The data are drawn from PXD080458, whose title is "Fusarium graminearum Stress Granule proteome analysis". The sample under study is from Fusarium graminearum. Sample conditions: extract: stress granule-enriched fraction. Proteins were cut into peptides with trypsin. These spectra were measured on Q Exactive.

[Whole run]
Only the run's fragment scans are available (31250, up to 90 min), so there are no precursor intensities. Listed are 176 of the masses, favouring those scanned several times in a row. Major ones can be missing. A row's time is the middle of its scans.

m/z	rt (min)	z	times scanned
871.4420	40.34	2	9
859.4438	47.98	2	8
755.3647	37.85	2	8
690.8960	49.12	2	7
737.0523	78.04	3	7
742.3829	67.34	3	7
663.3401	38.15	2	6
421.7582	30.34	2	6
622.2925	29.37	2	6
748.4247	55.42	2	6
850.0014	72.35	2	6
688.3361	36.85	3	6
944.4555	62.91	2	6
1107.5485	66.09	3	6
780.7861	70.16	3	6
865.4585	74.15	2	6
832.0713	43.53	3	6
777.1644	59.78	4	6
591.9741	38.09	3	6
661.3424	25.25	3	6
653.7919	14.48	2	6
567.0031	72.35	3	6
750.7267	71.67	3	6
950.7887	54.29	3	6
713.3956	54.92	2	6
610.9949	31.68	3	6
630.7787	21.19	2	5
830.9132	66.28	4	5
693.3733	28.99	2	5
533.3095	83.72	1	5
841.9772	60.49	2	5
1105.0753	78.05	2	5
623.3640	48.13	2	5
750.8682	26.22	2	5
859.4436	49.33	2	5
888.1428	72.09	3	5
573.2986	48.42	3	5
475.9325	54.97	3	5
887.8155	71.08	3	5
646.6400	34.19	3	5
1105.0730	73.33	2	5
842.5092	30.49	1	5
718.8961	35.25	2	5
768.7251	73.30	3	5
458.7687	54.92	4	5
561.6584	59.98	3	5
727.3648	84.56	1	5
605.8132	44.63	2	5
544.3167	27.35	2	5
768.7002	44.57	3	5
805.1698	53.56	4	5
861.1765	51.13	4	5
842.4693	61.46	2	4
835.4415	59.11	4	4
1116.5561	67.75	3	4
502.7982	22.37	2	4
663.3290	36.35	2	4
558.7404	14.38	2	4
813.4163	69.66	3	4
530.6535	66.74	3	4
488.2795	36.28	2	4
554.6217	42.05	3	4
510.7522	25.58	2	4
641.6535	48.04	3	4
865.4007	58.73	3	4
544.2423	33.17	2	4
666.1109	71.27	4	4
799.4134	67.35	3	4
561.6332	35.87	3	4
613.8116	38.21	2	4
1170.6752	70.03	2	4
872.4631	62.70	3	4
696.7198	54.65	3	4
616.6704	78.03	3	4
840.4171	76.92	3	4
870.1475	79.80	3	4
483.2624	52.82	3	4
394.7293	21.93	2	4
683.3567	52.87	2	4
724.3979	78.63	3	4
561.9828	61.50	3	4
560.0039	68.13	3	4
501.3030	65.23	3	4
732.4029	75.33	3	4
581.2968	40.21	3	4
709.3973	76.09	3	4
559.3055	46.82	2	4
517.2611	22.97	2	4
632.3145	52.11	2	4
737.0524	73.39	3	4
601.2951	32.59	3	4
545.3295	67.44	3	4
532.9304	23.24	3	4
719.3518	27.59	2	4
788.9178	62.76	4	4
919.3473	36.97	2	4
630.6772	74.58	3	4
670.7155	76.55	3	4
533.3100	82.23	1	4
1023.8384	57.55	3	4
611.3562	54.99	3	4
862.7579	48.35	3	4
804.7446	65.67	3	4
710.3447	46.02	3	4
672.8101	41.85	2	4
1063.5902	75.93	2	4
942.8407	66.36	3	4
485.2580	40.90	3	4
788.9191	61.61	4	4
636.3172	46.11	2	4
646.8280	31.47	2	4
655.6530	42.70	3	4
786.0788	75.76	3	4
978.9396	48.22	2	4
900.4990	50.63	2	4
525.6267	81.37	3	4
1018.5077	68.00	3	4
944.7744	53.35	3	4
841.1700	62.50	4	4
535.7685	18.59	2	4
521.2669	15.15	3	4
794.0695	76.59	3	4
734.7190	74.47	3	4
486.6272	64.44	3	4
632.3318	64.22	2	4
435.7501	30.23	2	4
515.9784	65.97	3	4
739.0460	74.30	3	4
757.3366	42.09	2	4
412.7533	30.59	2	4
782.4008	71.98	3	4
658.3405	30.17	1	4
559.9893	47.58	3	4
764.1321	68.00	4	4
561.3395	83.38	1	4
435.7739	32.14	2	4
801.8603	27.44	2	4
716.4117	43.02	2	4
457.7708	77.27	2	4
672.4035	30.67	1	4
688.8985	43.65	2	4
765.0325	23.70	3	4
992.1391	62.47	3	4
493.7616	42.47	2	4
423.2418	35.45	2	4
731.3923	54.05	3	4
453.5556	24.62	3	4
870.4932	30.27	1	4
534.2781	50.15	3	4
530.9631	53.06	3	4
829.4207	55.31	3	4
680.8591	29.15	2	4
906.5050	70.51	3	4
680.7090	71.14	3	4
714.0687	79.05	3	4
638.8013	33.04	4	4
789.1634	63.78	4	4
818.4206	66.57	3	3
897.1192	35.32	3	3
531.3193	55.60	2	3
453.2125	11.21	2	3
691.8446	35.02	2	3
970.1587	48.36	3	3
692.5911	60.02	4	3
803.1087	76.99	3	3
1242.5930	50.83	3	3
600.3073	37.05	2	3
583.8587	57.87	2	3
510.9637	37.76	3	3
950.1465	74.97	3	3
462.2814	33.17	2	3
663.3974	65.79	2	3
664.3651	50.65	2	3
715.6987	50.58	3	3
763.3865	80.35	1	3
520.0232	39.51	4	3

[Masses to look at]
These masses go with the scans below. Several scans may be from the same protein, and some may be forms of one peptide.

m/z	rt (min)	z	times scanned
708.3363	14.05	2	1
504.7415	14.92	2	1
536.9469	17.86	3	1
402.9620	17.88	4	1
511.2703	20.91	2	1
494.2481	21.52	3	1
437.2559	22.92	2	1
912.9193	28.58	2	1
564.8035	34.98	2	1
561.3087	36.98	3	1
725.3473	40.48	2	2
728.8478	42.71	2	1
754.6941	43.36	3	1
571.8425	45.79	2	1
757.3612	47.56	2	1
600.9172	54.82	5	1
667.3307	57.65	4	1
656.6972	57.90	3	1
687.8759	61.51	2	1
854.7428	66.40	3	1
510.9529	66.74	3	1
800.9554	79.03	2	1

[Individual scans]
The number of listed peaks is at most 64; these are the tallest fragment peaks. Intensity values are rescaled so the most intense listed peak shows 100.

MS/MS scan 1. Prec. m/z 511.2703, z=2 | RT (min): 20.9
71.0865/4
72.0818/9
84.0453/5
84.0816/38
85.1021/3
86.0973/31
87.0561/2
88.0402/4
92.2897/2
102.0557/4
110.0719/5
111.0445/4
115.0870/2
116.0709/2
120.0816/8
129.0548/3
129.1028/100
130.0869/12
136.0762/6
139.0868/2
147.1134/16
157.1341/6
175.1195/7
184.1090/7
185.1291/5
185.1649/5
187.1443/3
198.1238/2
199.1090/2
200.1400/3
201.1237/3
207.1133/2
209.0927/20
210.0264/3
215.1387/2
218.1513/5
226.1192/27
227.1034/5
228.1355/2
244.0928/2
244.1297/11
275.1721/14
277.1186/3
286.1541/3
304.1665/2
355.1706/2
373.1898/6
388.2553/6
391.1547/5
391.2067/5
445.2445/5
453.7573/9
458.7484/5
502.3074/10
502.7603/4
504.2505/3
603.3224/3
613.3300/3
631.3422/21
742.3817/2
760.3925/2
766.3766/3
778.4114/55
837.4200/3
Assigned peaks:
- 129.1028: y1-H2O
- 778.4114: y7
- 84.0816: imm K-NH3
- 86.0973: imm L/I
- 226.1192: b2-H2O
- 631.3422: y6
- 147.1134: y1
- 275.1721: y3
- 130.0869: y1-NH3
- 244.1297: b2
- 453.7573: y8(2+)
- 120.0816: imm F
- 388.2553: y4
- 373.1898: b3-H2O
- 445.2445: y8-NH3(2+)
- 227.1034: b2-NH3
- 84.0453: imm E-H2O
- 218.1513: y2
- 102.0557: imm E
- 88.0402: a1
- 502.7603: prec-NH3(2+)
- 504.2505: internal-FENL
- 277.1186: internal-FE
- 200.1400: y2-H2O
- 613.3300: y6-H2O
- 201.1237: y2-NH3
- 87.0561: imm N
- 244.0928: internal-EN
- 228.1355: internal-NL
Hits:
#1 DKFENLGAK (99%)

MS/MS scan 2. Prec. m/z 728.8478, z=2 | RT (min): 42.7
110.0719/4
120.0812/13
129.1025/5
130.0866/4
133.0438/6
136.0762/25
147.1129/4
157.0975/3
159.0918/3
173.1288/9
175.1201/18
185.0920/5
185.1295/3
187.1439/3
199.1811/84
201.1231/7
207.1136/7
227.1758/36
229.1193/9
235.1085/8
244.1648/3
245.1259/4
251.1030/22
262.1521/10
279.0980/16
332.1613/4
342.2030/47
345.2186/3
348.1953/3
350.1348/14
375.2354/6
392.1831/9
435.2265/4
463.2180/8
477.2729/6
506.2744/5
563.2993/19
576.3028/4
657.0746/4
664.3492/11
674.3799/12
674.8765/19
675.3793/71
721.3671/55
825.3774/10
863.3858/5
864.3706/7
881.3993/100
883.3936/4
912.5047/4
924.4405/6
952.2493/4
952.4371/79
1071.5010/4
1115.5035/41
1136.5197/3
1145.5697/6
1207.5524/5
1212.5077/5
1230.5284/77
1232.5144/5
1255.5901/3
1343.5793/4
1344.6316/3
Assigned peaks:
- 881.3993: y8
- 199.1811: a2
- 952.4371: y9
- 1230.5284: y11
- 721.3671: y7
- 342.2030: b3
- 1115.5035: y10
- 227.1758: b2
- 136.0762: imm Y
- 251.1030: internal-DY-CO
- 563.2993: y5
- 175.1201: y1
- 279.0980: internal-DY
- 350.1348: internal-DYA
- 664.3492: y6
- 262.1521: y2
- 173.1288: internal-LS-CO
- 229.1193: internal-LD
- 392.1831: internal-LDY
- 235.1085: internal-YA
- 463.2180: internal-LDYA
- 201.1231: internal-LS
- 207.1136: internal-YA-CO
- 864.3706: y8-NH3
- 133.0438: imm C(cam)
- 375.2354: y3
- 506.2744: y4
- 863.3858: y8-H2O
- 1212.5077: y11-H2O
- 245.1259: y2-NH3
- 576.3028: b5
Hits:
#1 LLDYAC[+57.0215]GTGMLSR (99%)

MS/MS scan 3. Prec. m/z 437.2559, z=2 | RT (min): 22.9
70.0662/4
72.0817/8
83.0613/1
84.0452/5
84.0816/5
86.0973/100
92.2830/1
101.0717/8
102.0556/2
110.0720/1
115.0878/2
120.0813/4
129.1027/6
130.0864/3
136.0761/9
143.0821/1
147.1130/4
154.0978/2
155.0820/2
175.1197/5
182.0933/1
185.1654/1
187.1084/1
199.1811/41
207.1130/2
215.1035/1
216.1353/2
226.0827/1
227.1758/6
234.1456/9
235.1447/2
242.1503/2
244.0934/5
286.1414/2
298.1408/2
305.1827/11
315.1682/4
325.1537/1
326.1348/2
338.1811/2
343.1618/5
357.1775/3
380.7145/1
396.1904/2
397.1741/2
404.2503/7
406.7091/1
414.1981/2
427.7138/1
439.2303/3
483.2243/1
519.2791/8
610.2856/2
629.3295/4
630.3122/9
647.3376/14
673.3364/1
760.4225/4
Assigned peaks:
- 86.0973: imm L/I
- 199.1811: a2
- 647.3376: y6
- 305.1827: y3
- 234.1456: y2
- 630.3122: y6-NH3
- 101.0717: imm Q
- 72.0817: imm V
- 519.2791: y5
- 404.2503: y4
- 129.1027: y1-H2O
- 227.1758: b2
- 84.0816: imm K-NH3
- 84.0452: imm Q-NH3
- 343.1618: internal-QDV
- 244.0934: internal-QD
- 147.1130: y1
- 760.4225: y7
- 315.1682: y6-H2O(2+)
- 629.3295: y6-H2O
- 357.1775: internal-LQD
- 130.0864: y1-NH3
- 242.1503: internal-LQ
- 414.1981: internal-QDVA
- 286.1414: internal-DVA
- 216.1353: y2-H2O
- 215.1035: internal-DV
- 380.7145: y7(2+)
- 187.1084: internal-DV-CO
Hits:
#1 LLQDVASK (99%)

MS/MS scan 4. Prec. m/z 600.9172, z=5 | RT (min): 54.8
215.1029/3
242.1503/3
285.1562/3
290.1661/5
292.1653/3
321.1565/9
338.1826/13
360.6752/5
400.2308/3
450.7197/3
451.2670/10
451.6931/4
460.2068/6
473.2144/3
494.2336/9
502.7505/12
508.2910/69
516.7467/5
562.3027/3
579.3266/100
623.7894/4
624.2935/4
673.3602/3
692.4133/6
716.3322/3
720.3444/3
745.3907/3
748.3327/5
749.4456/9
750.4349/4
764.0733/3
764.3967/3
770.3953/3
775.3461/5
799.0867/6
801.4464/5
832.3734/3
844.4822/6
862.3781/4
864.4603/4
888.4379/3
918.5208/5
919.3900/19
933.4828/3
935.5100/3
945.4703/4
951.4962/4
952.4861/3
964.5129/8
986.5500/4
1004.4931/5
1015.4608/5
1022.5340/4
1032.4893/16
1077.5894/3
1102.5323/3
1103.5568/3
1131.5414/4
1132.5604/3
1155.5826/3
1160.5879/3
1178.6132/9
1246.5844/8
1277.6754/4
Assigned peaks: none made
Hits: no peptide assigned

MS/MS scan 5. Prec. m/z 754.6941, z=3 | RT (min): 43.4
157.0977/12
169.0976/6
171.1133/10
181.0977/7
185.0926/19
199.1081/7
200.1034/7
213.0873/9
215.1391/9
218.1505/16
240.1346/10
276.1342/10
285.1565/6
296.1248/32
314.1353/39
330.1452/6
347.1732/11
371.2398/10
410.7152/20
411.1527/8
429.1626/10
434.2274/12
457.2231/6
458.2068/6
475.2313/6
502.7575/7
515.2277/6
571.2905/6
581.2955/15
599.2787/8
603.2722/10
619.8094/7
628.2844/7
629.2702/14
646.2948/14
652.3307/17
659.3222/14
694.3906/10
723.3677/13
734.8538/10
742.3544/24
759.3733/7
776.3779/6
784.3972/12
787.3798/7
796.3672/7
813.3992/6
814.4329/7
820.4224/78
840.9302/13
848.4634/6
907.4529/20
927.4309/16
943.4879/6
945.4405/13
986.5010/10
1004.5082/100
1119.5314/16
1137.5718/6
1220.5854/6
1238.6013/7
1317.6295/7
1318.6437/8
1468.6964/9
Assigned peaks:
- 1004.5082: y10
- 820.4224: y8
- 314.1353: internal-DPT
- 296.1248: internal-DPT-H2O
- 742.3544: b7-NH3
- 410.7152: y8(2+)
- 907.4529: y9
- 185.0926: internal-PS
- 652.3307: y6
- 218.1505: y2
- 927.4309: b9-H2O
- 1119.5314: y11
- 581.2955: y5
- 659.3222: y13(2+)
- 646.2948: b6
- 629.2702: b6-NH3
- 723.3677: y7
- 945.4405: b9
- 157.0977: internal-PS-CO
- 434.2274: y4
- 347.1732: b3
- 276.1342: internal-FQ
- 986.5010: y10-H2O
- 429.1626: internal-DPTD
- 171.1133: internal-PT-CO
- 240.1346: internal-PAA
- 213.0873: internal-DP
- 1318.6437: y13 13C
- 628.2844: b6-H2O
- 200.1034: b2
- 199.1081: internal-PT
- 502.7575: y10(2+)
- 1317.6295: y13
- 181.0977: internal-PT-H2O
- 759.3733: b7
- 515.2277: b5-NH3
- 458.2068: b4-NH3
- 1220.5854: y12
- 330.1452: b3-NH3
- 475.2313: b4
- 813.3992: b8-NH3
- 169.0976: internal-PA
- 285.1565: internal-GNL
- 457.2231: b4-H2O
- 571.2905: internal-PSPAAF
Hits:
#1 QAFQGNLADPTDPSPAAFTDAK (99%)

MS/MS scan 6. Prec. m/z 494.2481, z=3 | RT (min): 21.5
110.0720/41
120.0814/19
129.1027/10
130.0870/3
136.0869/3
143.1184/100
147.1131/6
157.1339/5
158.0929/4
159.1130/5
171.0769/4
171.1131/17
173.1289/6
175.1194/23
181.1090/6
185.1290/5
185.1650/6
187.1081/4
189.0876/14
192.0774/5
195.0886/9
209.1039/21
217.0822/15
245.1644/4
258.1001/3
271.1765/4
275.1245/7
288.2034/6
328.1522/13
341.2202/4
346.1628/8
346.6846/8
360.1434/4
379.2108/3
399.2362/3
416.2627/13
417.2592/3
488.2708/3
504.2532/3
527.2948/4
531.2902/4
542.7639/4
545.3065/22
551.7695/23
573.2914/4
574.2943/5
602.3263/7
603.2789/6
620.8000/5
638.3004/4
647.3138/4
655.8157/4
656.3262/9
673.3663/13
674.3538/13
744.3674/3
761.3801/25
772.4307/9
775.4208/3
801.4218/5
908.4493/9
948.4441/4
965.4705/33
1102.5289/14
Assigned peaks:
- 143.1184: a2
- 110.0720: imm H
- 965.4705: y8
- 761.3801: y6
- 551.7695: y9(2+)
- 175.1194: y1
- 545.3065: y4
- 209.1039: internal-AH
- 120.0814: imm F
- 171.1131: b2
- 1102.5289: y9
- 416.2627: y3
- 674.3538: y5
- 195.0886: internal-HG
- 908.4493: y7
- 346.1628: internal-AHH
- 275.1245: internal-HH
- 181.1090: internal-AH-CO
- 288.2034: y2
- 157.1339: internal-IA-CO
- 185.1290: internal-IA
- 573.2914: b6
- 655.8157: y11(2+)
- 948.4441: y8-NH3
- 158.0929: y1-NH3
- 542.7639: y9-H2O(2+)
- 527.2948: y4-H2O
- 271.1765: y2-NH3
- 379.2108: b4
- 399.2362: y3-NH3
Hits:
#1 GIAHHGFSEEQIR (99%)
Further peaks fit a co-eluting peptide: SEVAANLER (2+), giving b2 217.0822, y4 531.2902, y5 602.3263, y6 673.3663, y7 772.4307

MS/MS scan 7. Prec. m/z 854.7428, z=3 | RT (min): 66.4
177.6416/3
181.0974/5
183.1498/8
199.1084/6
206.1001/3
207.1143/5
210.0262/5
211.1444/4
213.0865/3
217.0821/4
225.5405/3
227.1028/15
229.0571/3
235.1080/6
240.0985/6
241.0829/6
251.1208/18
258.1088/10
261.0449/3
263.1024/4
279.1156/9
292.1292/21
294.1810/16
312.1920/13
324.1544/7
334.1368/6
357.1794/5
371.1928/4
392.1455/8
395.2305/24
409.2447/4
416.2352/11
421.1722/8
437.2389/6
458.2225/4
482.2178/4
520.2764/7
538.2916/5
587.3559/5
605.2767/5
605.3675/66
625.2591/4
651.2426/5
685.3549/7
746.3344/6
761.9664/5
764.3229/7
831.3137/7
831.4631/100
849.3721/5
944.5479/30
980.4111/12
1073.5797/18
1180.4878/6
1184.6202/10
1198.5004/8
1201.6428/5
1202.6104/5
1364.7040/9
Assigned peaks:
- 831.4631: y7
- 605.3675: y5
- 944.5479: y8
- 395.2305: y3
- 292.1292: internal-YQ
- 1073.5797: y9
- 251.1208: a2
- 294.1810: y2
- 227.1028: internal-PE
- 312.1920: internal-PIT
- 980.4111: b9
- 416.2352: y7(2+)
- 1184.6202: y10-NH3
- 258.1088: internal-QE
- 279.1156: b2
- 1364.7040: y11
- 421.1722: internal-YQE
- 1198.5004: b11
- 183.1498: internal-LP-CO
- 392.1455: internal-FED
- 685.3549: internal-PEPITF
- 764.3229: b7
- 324.1544: internal-PEP
- 1180.4878: b11-H2O
- 199.1084: internal-PE-CO
- 240.0985: internal-QE-H2O
- 334.1368: internal-DFA
- 235.1080: internal-AY
- 437.2389: internal-LPEP
- 651.2426: b6
- 1201.6428: y10
- 587.3559: y5-H2O
- 357.1794: internal-DAGL
- 207.1143: internal-AY-CO
- 211.1444: internal-LP
- 217.0821: internal-TD
- 371.1928: internal-QEL
- 263.1024: internal-DF
Hits:
#1 MFEDAGLTDFAYQELPEPITFK (99%)

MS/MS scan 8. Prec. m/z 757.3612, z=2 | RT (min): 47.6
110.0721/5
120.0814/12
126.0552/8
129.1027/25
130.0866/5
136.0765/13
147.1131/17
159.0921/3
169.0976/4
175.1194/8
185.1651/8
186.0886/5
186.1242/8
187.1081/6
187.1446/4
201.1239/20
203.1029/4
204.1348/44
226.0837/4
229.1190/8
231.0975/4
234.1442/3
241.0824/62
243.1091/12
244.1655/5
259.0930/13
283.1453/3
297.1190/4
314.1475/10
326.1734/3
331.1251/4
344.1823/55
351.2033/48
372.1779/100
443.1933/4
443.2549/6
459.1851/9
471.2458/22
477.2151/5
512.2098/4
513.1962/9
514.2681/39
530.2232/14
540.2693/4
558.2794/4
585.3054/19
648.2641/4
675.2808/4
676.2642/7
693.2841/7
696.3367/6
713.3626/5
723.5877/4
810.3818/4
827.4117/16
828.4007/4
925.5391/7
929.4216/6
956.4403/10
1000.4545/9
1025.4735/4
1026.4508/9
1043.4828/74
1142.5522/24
Assigned peaks:
- 372.1779: b3
- 1043.4828: y9
- 241.0824: b2-H2O
- 344.1823: a3
- 351.2033: y3
- 204.1348: y2
- 514.2681: y4
- 129.1027: y1-H2O
- 1142.5522: y10
- 471.2458: b4
- 201.1239: internal-DL-CO
- 585.3054: y5
- 147.1131: y1
- 827.4117: y7
- 259.0930: b2
- 136.0765: imm Y
- 120.0814: imm F
- 243.1091: internal-NQ
- 314.1475: internal-NQA
- 1000.4545: b9
- 459.1851: internal-SENQ
- 1026.4508: y9-NH3
- 186.1242: y2-H2O
- 229.1190: internal-DL
- 187.1081: y2-NH3
- 929.4216: b8
- 696.3367: y6-NH3
- 713.3626: y6
- 130.0866: y1-NH3
- 558.2794: b5
- 331.1251: internal-SEN
- 1025.4735: y9-H2O
- 540.2693: b5-H2O
- 810.3818: y7-NH3
- 231.0975: a2
Hits:
#1 [+42.0106]-TDLVSENQAYFGK (99%)

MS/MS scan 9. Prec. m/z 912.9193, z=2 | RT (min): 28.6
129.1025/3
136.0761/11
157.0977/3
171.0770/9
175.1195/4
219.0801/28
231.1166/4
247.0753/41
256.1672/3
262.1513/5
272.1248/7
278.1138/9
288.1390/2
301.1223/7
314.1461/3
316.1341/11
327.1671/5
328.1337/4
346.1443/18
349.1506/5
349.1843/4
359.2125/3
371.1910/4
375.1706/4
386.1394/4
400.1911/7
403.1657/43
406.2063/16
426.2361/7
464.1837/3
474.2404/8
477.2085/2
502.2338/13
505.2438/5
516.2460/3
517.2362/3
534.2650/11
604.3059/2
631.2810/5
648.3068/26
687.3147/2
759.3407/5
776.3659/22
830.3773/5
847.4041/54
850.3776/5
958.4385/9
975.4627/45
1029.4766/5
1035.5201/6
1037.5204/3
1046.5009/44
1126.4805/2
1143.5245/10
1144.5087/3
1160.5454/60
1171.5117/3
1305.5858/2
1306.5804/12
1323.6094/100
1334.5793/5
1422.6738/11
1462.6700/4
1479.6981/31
Assigned peaks:
- 1323.6094: y12
- 1160.5454: y11
- 847.4041: y8
- 975.4627: y9
- 1046.5009: y10
- 403.1657: b4
- 247.0753: b2
- 1479.6981: y14
- 219.0801: a2
- 648.3068: y6
- 776.3659: y7
- 346.1443: b3
- 406.2063: y4
- 502.2338: b5
- 1306.5804: y12-NH3
- 534.2650: y5
- 1422.6738: y13
- 136.0761: imm Y
- 1143.5245: y11-NH3
- 958.4385: y9-NH3
- 278.1138: internal-YN
- 474.2404: a5
- 1029.4766: y10-NH3
- 830.3773: y8-NH3
- 631.2810: y6-NH3
- 349.1506: internal-YNA
- 262.1513: y2
- 759.3407: y7-NH3
- 850.3776: b8
- 1462.6700: y14-NH3
- 375.1706: a4
- 349.1843: y3
- 231.1166: internal-MV
- 328.1337: b3-H2O
- 175.1195: y1
- 129.1025: internal-VG-CO
- 517.2362: y5-NH3
- 256.1672: internal-VGV
- 314.1461: internal-NAQ
- 157.0977: internal-VG
- 1305.5858: y12-H2O
- 288.1390: internal-MVG
- 477.2085: internal-YNAQ
Hits:
#1 DMVGVYNAQAQNQGSSR (99%)

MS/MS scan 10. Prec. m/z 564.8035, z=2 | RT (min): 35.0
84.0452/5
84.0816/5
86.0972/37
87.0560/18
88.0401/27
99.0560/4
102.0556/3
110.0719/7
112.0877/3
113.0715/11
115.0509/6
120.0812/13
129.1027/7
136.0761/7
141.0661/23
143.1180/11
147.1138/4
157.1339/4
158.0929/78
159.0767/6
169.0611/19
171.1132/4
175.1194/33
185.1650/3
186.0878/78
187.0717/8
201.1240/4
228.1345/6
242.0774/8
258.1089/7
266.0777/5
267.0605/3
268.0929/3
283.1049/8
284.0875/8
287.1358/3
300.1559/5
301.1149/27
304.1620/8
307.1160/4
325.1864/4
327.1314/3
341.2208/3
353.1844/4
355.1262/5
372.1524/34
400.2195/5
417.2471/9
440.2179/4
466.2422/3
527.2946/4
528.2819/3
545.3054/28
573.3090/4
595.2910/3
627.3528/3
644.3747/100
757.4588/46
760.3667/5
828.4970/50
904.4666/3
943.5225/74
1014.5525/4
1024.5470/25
Assigned peaks:
- 644.3747: y5
- 186.0878: b2
- 158.0929: a2
- 943.5225: y8
- 828.4970: y7
- 757.4588: y6
- 86.0972: imm L/I
- 372.1524: b4
- 175.1194: y1
- 545.3054: y4
- 88.0401: imm D
- 301.1149: b3
- 169.0611: b2-NH3
- 87.0560: a1
- 417.2471: y3
- 187.0717: internal-AD
- 284.0875: b3-NH3
- 283.1049: b3-H2O
- 304.1620: y2
- 258.1089: internal-ADA
- 228.1345: internal-VQ
- 159.0767: internal-AD-CO
- 355.1262: b4-NH3
- 84.0452: imm E-H2O
- 300.1559: internal-DAI
- 400.2195: y3-NH3
- 1014.5525: y9
- 527.2946: y4-H2O
- 528.2819: y4-NH3
- 102.0556: imm E
- 287.1358: y2-NH3
- 112.0877: imm R-NH3
- 341.2208: internal-IVQ
- 627.3528: y5-NH3
Hits:
#1 NADAIVQLER (99%)

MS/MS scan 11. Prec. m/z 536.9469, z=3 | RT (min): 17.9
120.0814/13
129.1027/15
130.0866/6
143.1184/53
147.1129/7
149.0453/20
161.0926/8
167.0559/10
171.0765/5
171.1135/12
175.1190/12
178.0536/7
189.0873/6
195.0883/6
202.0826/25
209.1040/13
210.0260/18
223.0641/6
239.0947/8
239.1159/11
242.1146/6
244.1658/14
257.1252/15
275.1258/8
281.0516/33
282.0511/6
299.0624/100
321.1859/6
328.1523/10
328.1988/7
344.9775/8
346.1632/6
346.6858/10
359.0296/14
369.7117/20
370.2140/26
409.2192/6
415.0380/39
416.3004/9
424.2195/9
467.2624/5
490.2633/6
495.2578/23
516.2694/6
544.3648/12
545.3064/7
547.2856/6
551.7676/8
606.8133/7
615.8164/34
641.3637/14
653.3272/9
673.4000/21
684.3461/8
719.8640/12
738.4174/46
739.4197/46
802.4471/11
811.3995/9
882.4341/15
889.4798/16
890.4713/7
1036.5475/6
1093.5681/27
Compared with scan 6, this peptide measures about 128.10 Da heavier. The peaks in common include that scan's b2. Shifted by that mass: that scan's y2 to 416.3004 (y3 here), y3 to 544.3648 (y4 here), y4 to 673.4000 (y5 here), y5 to 802.4471 (y6 here), y6 to 889.4798 (y7 here).
Assigned peaks:
- 143.1184: a2
- 615.8164: y10(2+)
- 1093.5681: y9
- 673.4000: y5
- 889.4798: y7
- 129.1027: y1-H2O
- 120.0814: imm F
- 171.1135: b2
- 544.3648: y4
- 719.8640: y12(2+)
- 802.4471: y6
- 416.3004: y3
- 684.3461: y11(2+)
- 147.1129: y1
- 328.1988: y5-H2O(2+)
- 606.8133: y10-H2O(2+)
- 547.2856: y9(2+)
- 346.1632: internal-AHH
- 130.0866: y1-NH3
- 1036.5475: y8
- 516.2694: b5
Hits:
#1 GIAHHGFSEEQIRK (99%)

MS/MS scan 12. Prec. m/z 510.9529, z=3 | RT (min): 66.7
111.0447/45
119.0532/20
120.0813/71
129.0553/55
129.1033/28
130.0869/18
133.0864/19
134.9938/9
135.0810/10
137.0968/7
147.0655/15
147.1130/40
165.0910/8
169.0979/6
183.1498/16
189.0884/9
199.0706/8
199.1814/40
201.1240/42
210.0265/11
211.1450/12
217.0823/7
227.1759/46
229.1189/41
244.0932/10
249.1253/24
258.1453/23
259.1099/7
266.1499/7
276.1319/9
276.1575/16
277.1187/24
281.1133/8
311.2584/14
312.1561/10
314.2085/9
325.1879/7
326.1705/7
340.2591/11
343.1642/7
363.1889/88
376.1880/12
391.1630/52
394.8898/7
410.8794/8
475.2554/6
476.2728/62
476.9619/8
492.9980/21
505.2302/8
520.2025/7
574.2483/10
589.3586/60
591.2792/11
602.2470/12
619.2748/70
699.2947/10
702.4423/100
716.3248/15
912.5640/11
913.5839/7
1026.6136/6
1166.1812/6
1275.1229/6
Assigned peaks:
- 702.4423: y6
- 363.1889: y3
- 120.0813: imm F
- 619.2748: b5
- 476.2728: y4
- 589.3586: y5
- 391.1630: internal-FEN
- 227.1759: internal-LI
- 201.1240: a2
- 229.1189: b2
- 147.1130: y1
- 199.1814: internal-LI-CO
- 129.1033: y1-H2O
- 277.1187: internal-EF
- 249.1253: internal-EF-CO
- 258.1453: y2-H2O
- 130.0869: y1-NH3
- 276.1575: y2
- 183.1498: internal-PL-CO
- 716.3248: b6
- 602.2470: b5-NH3
- 211.1450: internal-PL
- 376.1880: b3
- 340.2591: internal-LIL
- 591.2792: a5
- 699.2947: b6-NH3
- 244.0932: internal-EN
- 314.2085: internal-LLS
- 189.0884: internal-SE-CO
- 199.0706: internal-SE-H2O
- 505.2302: b4
- 259.1099: internal-EF-H2O
- 325.1879: internal-NPL
- 520.2025: internal-EFEN
- 217.0823: internal-SE
- 1026.6136: y9
Hits:
#1 VEFENPLILLSEK (99%)

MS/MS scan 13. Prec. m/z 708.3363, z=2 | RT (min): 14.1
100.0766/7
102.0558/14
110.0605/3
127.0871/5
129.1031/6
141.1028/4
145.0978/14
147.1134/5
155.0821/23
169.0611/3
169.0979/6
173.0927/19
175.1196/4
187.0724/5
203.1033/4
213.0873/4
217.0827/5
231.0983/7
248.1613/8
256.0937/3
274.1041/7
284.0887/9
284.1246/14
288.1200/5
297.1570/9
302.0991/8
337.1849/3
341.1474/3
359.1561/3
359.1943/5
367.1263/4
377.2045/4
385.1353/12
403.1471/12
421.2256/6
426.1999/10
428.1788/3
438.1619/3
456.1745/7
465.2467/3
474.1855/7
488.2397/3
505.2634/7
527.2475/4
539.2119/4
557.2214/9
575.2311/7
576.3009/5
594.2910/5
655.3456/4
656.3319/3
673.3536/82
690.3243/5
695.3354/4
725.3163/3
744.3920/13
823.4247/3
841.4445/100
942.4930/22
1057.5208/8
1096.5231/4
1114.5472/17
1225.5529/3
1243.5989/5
Assigned peaks:
- 841.4445: y8
- 673.3536: y6
- 155.0821: b2-H2O
- 942.4930: y9
- 173.0927: b2
- 1114.5472: y11
- 102.0558: imm E
- 284.1246: b3-H2O
- 145.0978: a2
- 744.3920: y7
- 403.1471: internal-TEGD
- 426.1999: internal-PAQE
- 284.0887: internal-EGD-H2O
- 297.1570: internal-PAQ
- 557.2214: b6-H2O
- 248.1613: y2
- 302.0991: internal-EGD
- 1057.5208: y10
- 575.2311: b6
- 505.2634: y4
- 456.1745: b5-H2O
- 274.1041: internal-GDT
- 474.1855: b5
- 231.0983: internal-TE
- 169.0979: internal-PA
- 421.2256: y8(2+)
- 129.1031: y1-H2O
- 217.0827: internal-DT
- 594.2910: internal-PAPAQE
- 187.0724: internal-EG
- 359.1943: y3-H2O
- 147.1134: y1
- 288.1200: internal-TEG
- 576.3009: y5
- 203.1033: internal-TE-CO
- 1096.5231: y11-H2O
- 655.3456: y6-H2O
- 527.2475: internal-PAQET
- 377.2045: y3
- 213.0873: internal-TE-H2O
- 141.1028: internal-PA-CO
- 169.0611: internal-EG-H2O
- 341.1474: b4-H2O
- 725.3163: b8-H2O
- 465.2467: internal-PAPAQ
- 359.1561: b4
- 488.2397: y4-NH3
- 256.0937: internal-GDT-H2O
- 656.3319: y6-NH3
Hits:
#1 ATEGDTPAPAQETK (99%)

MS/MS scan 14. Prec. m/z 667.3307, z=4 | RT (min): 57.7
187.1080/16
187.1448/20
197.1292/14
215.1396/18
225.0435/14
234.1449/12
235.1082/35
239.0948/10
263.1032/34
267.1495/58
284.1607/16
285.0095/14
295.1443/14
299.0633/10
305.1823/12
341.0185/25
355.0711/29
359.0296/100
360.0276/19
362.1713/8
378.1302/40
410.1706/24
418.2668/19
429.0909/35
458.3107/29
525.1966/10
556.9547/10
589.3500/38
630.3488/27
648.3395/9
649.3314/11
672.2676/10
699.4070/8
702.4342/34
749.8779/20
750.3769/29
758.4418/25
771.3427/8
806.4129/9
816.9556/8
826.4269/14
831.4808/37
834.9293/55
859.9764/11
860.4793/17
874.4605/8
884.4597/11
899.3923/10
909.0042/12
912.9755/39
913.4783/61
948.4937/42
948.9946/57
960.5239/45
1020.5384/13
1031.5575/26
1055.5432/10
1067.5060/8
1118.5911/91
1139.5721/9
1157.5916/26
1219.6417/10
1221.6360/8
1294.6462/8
Assigned peaks:
- 913.4783: y17(2+) 13C
- 267.1495: y5(2+)
- 948.9946: y18(2+) 13C
- 834.9293: y15(2+)
- 948.4937: y18(2+)
- 378.1302: internal-DFD
- 912.9755: y17(2+)
- 750.3769: y13(2+) 13C
- 630.3488: y6
- 1157.5916: y10
- 758.4418: y7
- 410.1706: b3
- 749.8779: y13(2+)
- 418.2668: y4
- 295.1443: b2
- 826.4269: y15-NH3(2+)
- 1020.5384: y9
- 234.1449: y2
- 305.1823: y3
- 884.4597: y16(2+)
- 1055.5432: y20(2+)
- 556.9547: y15(3+)
- 672.2676: b5
- 525.1966: internal-FDFD
- 899.3923: b8
- 1139.5721: y10-H2O
- 806.4129: y14(2+)
- 771.3427: b6
- 1294.6462: y11
- 1067.5060: b19(2+)
- 362.1713: internal-FDV
Hits:
#1 FFDFDVAGVGLGFHHFDKPDLASK (99%)

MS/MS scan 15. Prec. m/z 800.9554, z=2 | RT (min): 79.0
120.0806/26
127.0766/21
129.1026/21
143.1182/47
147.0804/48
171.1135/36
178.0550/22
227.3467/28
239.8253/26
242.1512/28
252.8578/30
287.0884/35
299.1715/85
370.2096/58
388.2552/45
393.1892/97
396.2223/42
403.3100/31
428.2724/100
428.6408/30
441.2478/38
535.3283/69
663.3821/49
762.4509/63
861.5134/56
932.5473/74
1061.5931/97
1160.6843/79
Assigned peaks:
- 1061.5931: y9
- 299.1715: b3
- 1160.6843: y10
- 932.5473: y8
- 535.3283: y4
- 762.4509: y6
- 370.2096: b4
- 861.5134: y7
- 663.3821: y5
- 143.1182: a2
- 388.2552: y3
- 441.2478: b5
- 171.1135: b2
- 242.1512: internal-IQ
- 120.0806: imm F
- 129.1026: y1-H2O
Hits:
#1 GIQAAVEAVVQFLQK (99%)

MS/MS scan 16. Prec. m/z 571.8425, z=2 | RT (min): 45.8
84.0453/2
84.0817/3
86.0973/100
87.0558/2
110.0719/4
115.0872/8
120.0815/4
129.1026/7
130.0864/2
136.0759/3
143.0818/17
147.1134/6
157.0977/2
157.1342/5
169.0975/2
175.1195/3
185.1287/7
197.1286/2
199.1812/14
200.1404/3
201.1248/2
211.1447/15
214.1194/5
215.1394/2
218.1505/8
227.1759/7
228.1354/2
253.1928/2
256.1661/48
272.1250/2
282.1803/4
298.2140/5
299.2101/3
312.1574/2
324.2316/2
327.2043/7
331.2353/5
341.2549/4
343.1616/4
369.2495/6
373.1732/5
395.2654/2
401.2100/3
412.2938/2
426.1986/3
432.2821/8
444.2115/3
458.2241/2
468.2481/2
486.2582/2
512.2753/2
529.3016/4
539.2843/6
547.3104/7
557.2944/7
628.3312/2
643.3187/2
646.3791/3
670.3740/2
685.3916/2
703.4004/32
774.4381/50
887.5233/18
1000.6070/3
Assigned peaks:
- 86.0973: imm L/I
- 774.4381: y8
- 256.1661: b3
- 703.4004: y7
- 887.5233: y9
- 143.0818: b2
- 199.1812: internal-LL-CO
- 218.1505: y2
- 115.0872: a2
- 432.2821: y4
- 227.1759: internal-LL
- 547.3104: y5
- 129.1026: y1-H2O
- 185.1287: internal-AL
- 369.2495: b4
- 147.1134: y1
- 298.2140: internal-ALL
- 157.1342: internal-AL-CO
- 331.2353: y3
- 373.1732: internal-GVDT
- 341.2549: a4
- 529.3016: y5-H2O
- 343.1616: internal-AGVD
- 84.0817: imm K-NH3
- 646.3791: y6
- 1000.6070: y10
- 200.1404: y2-H2O
- 228.1354: internal-AGV
- 130.0864: y1-NH3
- 272.1250: internal-GVD
- 215.1394: internal-TL
- 685.3916: y7-H2O
- 197.1286: internal-TL-H2O
- 157.0977: internal-GV
- 201.1248: y2-NH3
Hits:
#1 AALLAGVDTLAK (99%)

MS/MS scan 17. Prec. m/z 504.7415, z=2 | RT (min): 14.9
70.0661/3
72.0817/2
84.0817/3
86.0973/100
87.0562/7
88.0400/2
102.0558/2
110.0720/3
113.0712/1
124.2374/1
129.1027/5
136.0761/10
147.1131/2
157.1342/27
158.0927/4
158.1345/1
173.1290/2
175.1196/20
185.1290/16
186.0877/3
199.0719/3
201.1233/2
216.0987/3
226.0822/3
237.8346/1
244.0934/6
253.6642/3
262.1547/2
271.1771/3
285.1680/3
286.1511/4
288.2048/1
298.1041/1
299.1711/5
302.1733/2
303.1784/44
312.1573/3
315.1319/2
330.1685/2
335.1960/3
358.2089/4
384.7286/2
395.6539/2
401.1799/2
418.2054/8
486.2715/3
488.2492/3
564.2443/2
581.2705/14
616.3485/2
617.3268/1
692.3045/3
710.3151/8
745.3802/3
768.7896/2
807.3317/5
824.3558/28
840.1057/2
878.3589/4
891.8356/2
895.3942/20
Assigned peaks:
- 86.0973: imm L/I
- 303.1784: y2
- 824.3558: y6
- 157.1342: a2
- 175.1196: y1
- 895.3942: y7
- 185.1290: b2
- 581.2705: y4
- 136.0761: imm Y
- 710.3151: y5
- 418.2054: y3
- 87.0562: imm N
- 244.0934: internal-NE
- 807.3317: y6-NH3
- 299.1711: b3
- 158.0927: y1-NH3
- 286.1511: y2-NH3
- 878.3589: y7-NH3
- 285.1680: y2-H2O
- 186.0877: internal-AN
- 271.1771: a3
- 692.3045: y5-H2O
- 226.0822: internal-NE-H2O
- 216.0987: internal-NE-CO
- 315.1319: internal-ANE
- 401.1799: y3-NH3
- 88.0400: imm D
- 564.2443: y4-NH3
- 102.0558: imm E
Hits:
#1 IANEYDQR (99%)

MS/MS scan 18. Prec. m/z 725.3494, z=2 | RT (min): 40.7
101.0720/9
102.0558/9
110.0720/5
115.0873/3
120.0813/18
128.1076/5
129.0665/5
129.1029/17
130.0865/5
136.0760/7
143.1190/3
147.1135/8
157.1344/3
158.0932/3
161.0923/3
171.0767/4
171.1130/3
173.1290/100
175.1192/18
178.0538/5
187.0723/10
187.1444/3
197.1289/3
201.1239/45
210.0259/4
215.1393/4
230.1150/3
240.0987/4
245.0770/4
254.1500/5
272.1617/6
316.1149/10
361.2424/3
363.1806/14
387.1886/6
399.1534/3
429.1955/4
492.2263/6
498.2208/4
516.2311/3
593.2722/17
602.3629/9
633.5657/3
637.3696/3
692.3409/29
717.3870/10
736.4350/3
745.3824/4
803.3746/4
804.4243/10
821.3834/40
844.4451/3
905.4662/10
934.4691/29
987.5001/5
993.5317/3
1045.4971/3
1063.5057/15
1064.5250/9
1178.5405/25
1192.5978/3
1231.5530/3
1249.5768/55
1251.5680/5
Assigned peaks:
- 173.1290: a2
- 1249.5768: y11
- 201.1239: b2
- 821.3834: y7
- 934.4691: y8
- 692.3409: y6
- 1178.5405: y10
- 175.1192: y1
- 593.2722: y5
- 1063.5057: y9
- 363.1806: y3
- 316.1149: internal-ADE
- 187.0723: internal-AD
- 102.0558: imm E
- 387.1886: b4
- 492.2263: y4
- 272.1617: b3
- 254.1500: b3-H2O
- 245.0770: internal-DE
- 803.3746: y7-H2O
- 498.2208: b5-H2O
- 1045.4971: y9-H2O
- 158.0932: y1-NH3
- 143.1190: internal-VA-CO
- 171.1130: internal-VA
- 516.2311: b5
Hits:
#1 TVADELEVTEGMR (99%)

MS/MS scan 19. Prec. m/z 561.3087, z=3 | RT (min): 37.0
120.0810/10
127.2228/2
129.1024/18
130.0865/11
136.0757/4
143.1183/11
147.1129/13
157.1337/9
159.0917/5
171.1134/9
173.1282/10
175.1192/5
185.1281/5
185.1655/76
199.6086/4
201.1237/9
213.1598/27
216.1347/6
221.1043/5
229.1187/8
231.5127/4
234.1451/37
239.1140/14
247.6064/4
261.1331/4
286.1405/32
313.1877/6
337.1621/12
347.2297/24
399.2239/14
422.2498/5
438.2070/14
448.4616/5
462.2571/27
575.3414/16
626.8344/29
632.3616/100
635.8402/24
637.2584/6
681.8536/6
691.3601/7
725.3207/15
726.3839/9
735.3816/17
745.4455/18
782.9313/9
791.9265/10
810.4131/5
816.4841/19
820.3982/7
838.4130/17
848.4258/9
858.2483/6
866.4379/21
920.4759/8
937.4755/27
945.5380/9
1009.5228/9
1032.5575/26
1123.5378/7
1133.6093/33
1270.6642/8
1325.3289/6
Assigned peaks:
- 632.3616: y6
- 185.1655: a2
- 234.1451: y2
- 1133.6093: y11
- 286.1405: internal-GID
- 626.8344: y12-H2O(2+)
- 462.2571: y4
- 213.1598: b2
- 937.4755: b9
- 1032.5575: y10
- 635.8402: y12(2+)
- 347.2297: y3
- 866.4379: b8
- 816.4841: y8
- 745.4455: y7
- 129.1024: y1-H2O
- 735.3816: y14(2+)
- 575.3414: y5
- 399.2239: internal-IGID
- 438.2070: internal-AQHT
- 239.1140: internal-HT
- 147.1129: y1
- 337.1621: internal-AQH
- 130.0865: y1-NH3
- 143.1183: internal-IG-CO
- 173.1282: internal-LS-CO
- 791.9265: y15(2+)
- 201.1237: internal-LS
- 848.4258: b8-H2O
- 726.3839: y14-H2O(2+)
- 171.1134: internal-IG
- 157.1337: internal-LA-CO
- 229.1187: internal-ID
- 1270.6642: y12
- 216.1347: y2-H2O
- 313.1877: internal-LAQ
- 221.1043: internal-HT-H2O
- 185.1281: internal-LA
Hits:
#1 VLAQHTSEAIGIDLSK (99%)

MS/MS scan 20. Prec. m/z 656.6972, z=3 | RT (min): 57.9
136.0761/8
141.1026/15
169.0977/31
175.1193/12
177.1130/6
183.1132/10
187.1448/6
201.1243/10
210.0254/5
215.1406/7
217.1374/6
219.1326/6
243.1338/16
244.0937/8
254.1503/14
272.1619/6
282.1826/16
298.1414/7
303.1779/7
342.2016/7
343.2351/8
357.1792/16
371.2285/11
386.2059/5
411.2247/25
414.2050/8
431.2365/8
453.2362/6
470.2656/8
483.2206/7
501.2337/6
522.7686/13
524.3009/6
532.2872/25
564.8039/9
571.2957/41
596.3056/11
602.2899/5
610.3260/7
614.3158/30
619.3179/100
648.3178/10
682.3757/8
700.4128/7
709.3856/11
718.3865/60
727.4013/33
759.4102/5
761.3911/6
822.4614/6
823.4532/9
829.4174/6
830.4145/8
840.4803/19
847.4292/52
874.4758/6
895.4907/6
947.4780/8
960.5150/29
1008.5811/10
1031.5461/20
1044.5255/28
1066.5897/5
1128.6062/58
Assigned peaks:
- 619.3179: y5
- 718.3865: y6
- 1128.6062: y10
- 847.4292: y7
- 727.4013: b7
- 169.0977: internal-PA
- 614.3158: b6
- 960.5150: y8
- 411.2247: internal-PALE
- 532.2872: y4
- 1031.5461: y9
- 840.4803: b8
- 243.1338: internal-LE
- 357.1792: internal-QDI
- 282.1826: internal-IPA
- 141.1026: internal-PA-CO
- 254.1503: b3-H2O
- 175.1193: y1
- 709.3856: b7-H2O
- 371.2285: b4
- 596.3056: b6-H2O
- 201.1243: b2
- 1008.5811: b10
- 183.1132: b2-H2O
- 564.8039: y10(2+)
- 823.4532: b8-NH3
- 244.0937: internal-QD
- 470.2656: internal-QDII
- 431.2365: y3
- 343.2351: a4
- 303.1779: y2
- 215.1406: internal-LE-CO
- 342.2016: internal-DII
- 829.4174: y7-H2O
- 272.1619: b3
- 602.2899: y5-NH3
- 386.2059: internal-SAVQ
Hits:
#1 ISAVQDIIPALEVSTQQR (99%)

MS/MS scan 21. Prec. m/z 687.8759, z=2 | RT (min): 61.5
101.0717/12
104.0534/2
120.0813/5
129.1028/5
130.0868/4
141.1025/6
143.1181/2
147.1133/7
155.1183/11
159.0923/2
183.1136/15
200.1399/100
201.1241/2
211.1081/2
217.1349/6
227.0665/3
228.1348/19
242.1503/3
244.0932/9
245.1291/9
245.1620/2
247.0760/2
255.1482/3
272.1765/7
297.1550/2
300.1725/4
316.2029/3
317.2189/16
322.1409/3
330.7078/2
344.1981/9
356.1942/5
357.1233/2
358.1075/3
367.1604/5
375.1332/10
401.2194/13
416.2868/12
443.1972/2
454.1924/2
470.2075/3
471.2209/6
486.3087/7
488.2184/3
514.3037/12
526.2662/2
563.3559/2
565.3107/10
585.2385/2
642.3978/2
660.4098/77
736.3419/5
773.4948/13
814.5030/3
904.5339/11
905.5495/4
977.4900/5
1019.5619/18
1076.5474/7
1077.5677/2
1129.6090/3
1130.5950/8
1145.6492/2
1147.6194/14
Assigned peaks:
- 200.1399: a2
- 660.4098: y6
- 228.1348: b2
- 1019.5619: y9
- 317.2189: y3
- 1147.6194: y10
- 401.2194: internal-PFVG
- 773.4948: y7
- 101.0717: imm Q
- 416.2868: y4
- 514.3037: internal-PFVGI
- 904.5339: y8
- 565.3107: y10-H2O(2+)
- 375.1332: internal-QDM
- 244.0932: internal-QD
- 245.1291: internal-PF
- 344.1981: internal-PFV
- 1130.5950: y10-NH3
- 147.1133: y1
- 471.2209: b4
- 217.1349: internal-PF-CO
- 120.0813: imm F
- 356.1942: b3
- 129.1028: y1-H2O
- 130.0868: y1-NH3
- 488.2184: internal-IQDM
- 242.1503: internal-IQ
- 1129.6090: y10-H2O
- 563.3559: y5
- 104.0534: imm M
- 330.7078: y6(2+)
- 247.0760: internal-DM
- 211.1081: b2-NH3
- 454.1924: b4-NH3
- 585.2385: b5-NH3
Hits:
#1 NIQDMIPFVGIK (99%)

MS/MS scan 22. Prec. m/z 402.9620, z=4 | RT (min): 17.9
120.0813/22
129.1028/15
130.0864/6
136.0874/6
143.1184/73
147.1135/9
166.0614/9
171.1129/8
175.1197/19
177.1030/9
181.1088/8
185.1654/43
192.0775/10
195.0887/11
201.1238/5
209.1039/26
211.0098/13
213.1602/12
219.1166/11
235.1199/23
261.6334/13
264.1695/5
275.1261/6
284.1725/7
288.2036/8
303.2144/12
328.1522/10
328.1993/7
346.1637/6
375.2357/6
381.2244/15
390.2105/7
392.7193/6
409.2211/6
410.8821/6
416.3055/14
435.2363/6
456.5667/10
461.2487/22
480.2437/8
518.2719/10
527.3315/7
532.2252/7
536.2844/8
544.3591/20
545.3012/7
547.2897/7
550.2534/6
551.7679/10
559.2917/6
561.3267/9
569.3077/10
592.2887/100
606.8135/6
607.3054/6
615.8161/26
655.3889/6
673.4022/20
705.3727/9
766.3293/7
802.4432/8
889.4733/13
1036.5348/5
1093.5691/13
The same neutral mass as scan 11, at another charge and at about the same time. The peaks in common include scan 11's y4, y5, y6, y7, y8, y9, y9(2+) and y10(2+).
Assigned peaks:
- 143.1184: a2
- 615.8161: y10(2+)
- 120.0813: imm F
- 673.4022: y5
- 544.3591: y4
- 129.1028: y1-H2O
- 416.3055: y3
- 1093.5691: y9
- 889.4733: y7
- 303.2144: y2
- 456.5667: y11(3+)
- 147.1135: y1
- 171.1129: b2
- 802.4432: y6
- 480.2437: y12(3+)
- 527.3315: y4-NH3
- 547.2897: y9(2+)
- 328.1993: y5-H2O(2+)
- 606.8135: y10-H2O(2+)
- 130.0864: y1-NH3
- 346.1637: internal-AHH
- 410.8821: y10(3+)
- 655.3889: y5-H2O
- 392.7193: y6-H2O(2+)
- 607.3054: y10-NH3(2+)
- 1036.5348: y8
- 264.1695: y4-NH3(2+)
Hits:
#1 GIAHHGFSEEQIRK (99%)
Further peaks fit a co-eluting peptide: VIMATNR (2+), giving y1 175.1197, b2 213.1602, y3 390.2105, y4 461.2487, y5 592.2887, y6 705.3727

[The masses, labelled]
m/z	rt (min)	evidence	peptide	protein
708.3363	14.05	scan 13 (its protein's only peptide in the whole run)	ATEGDTPAPAQETK	WIBG Mago-binding domain-containing protein (A0A2H3GED1) (rests on one peptide)
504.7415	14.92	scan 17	IANEYDQR	Uncharacterized protein (A0A4U9EUL8)
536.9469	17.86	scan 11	GIAHHGFSEEQIRK	Uncharacterized protein (A0A4U9EUL8)
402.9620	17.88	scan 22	GIAHHGFSEEQIRK	Uncharacterized protein (A0A4U9EUL8)
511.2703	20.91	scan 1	DKFENLGAK	Heat shock protein 60 (A0A4U9FH96)
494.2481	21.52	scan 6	GIAHHGFSEEQIR	Uncharacterized protein (A0A4U9EUL8)
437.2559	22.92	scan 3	LLQDVASK	Heat shock protein 60 (A0A4U9FH96)
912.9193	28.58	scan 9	DMVGVYNAQAQNQGSSR	Uncharacterized protein (A0A4U9EUL8)
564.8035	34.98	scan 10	NADAIVQLER	Uncharacterized protein (A0A4U9EUL8)
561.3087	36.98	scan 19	VLAQHTSEAIGIDLSK	Uncharacterized protein (A0A4U9EUL8)
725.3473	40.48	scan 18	TVADELEVTEGMR	Heat shock protein 60 (A0A4U9FH96)
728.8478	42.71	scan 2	LLDYAC[+57.0215]GTGMLSR	Uncharacterized protein (A0A4U9EUL8)
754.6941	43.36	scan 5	QAFQGNLADPTDPSPAAFTDAK	Uncharacterized protein (A0A4U9EUL8)
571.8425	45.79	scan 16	AALLAGVDTLAK	Heat shock protein 60 (A0A4U9FH96)
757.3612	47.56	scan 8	[+42.0106]-TDLVSENQAYFGK	Uncharacterized protein (A0A4U9EUL8)
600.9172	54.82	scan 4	unknown	-
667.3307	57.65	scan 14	FFDFDVAGVGLGFHHFDKPDLASK	Uncharacterized protein (A0A4U9EUL8)
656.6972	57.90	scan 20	ISAVQDIIPALEVSTQQR	Heat shock protein 60 (A0A4U9FH96)
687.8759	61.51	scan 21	NIQDMIPFVGIK	Uncharacterized protein (A0A4U9EUL8)
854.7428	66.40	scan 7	MFEDAGLTDFAYQELPEPITFK	Uncharacterized protein (A0A4U9EUL8)
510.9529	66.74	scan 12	VEFENPLILLSEK	Heat shock protein 60 (A0A4U9FH96)
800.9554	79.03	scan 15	GIQAAVEAVVQFLQK	Heat shock protein 60 (A0A4U9FH96)

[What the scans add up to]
- Scans 1, 3, 12, 15, 16, 18 and 20: 7 peptides of Heat shock protein 60 (FUG_LOCUS356236, A0A4U9FH96, Gibberella zeae). These scans cover residues 45-56, 95-111, 150-164, 213-225, 244-256 and 258-275 of its 587 residues.
- Scans 2, 5, 6, 7, 8, 9, 10, 11, 14, 17, 19, 21 and 22: 12 peptides of Uncharacterized protein (FUG_LOCUS251661, A0A4U9EUL8, Gibberella zeae). These scans cover residues 27-69, 74-165 and 196-231 of its 281 residues.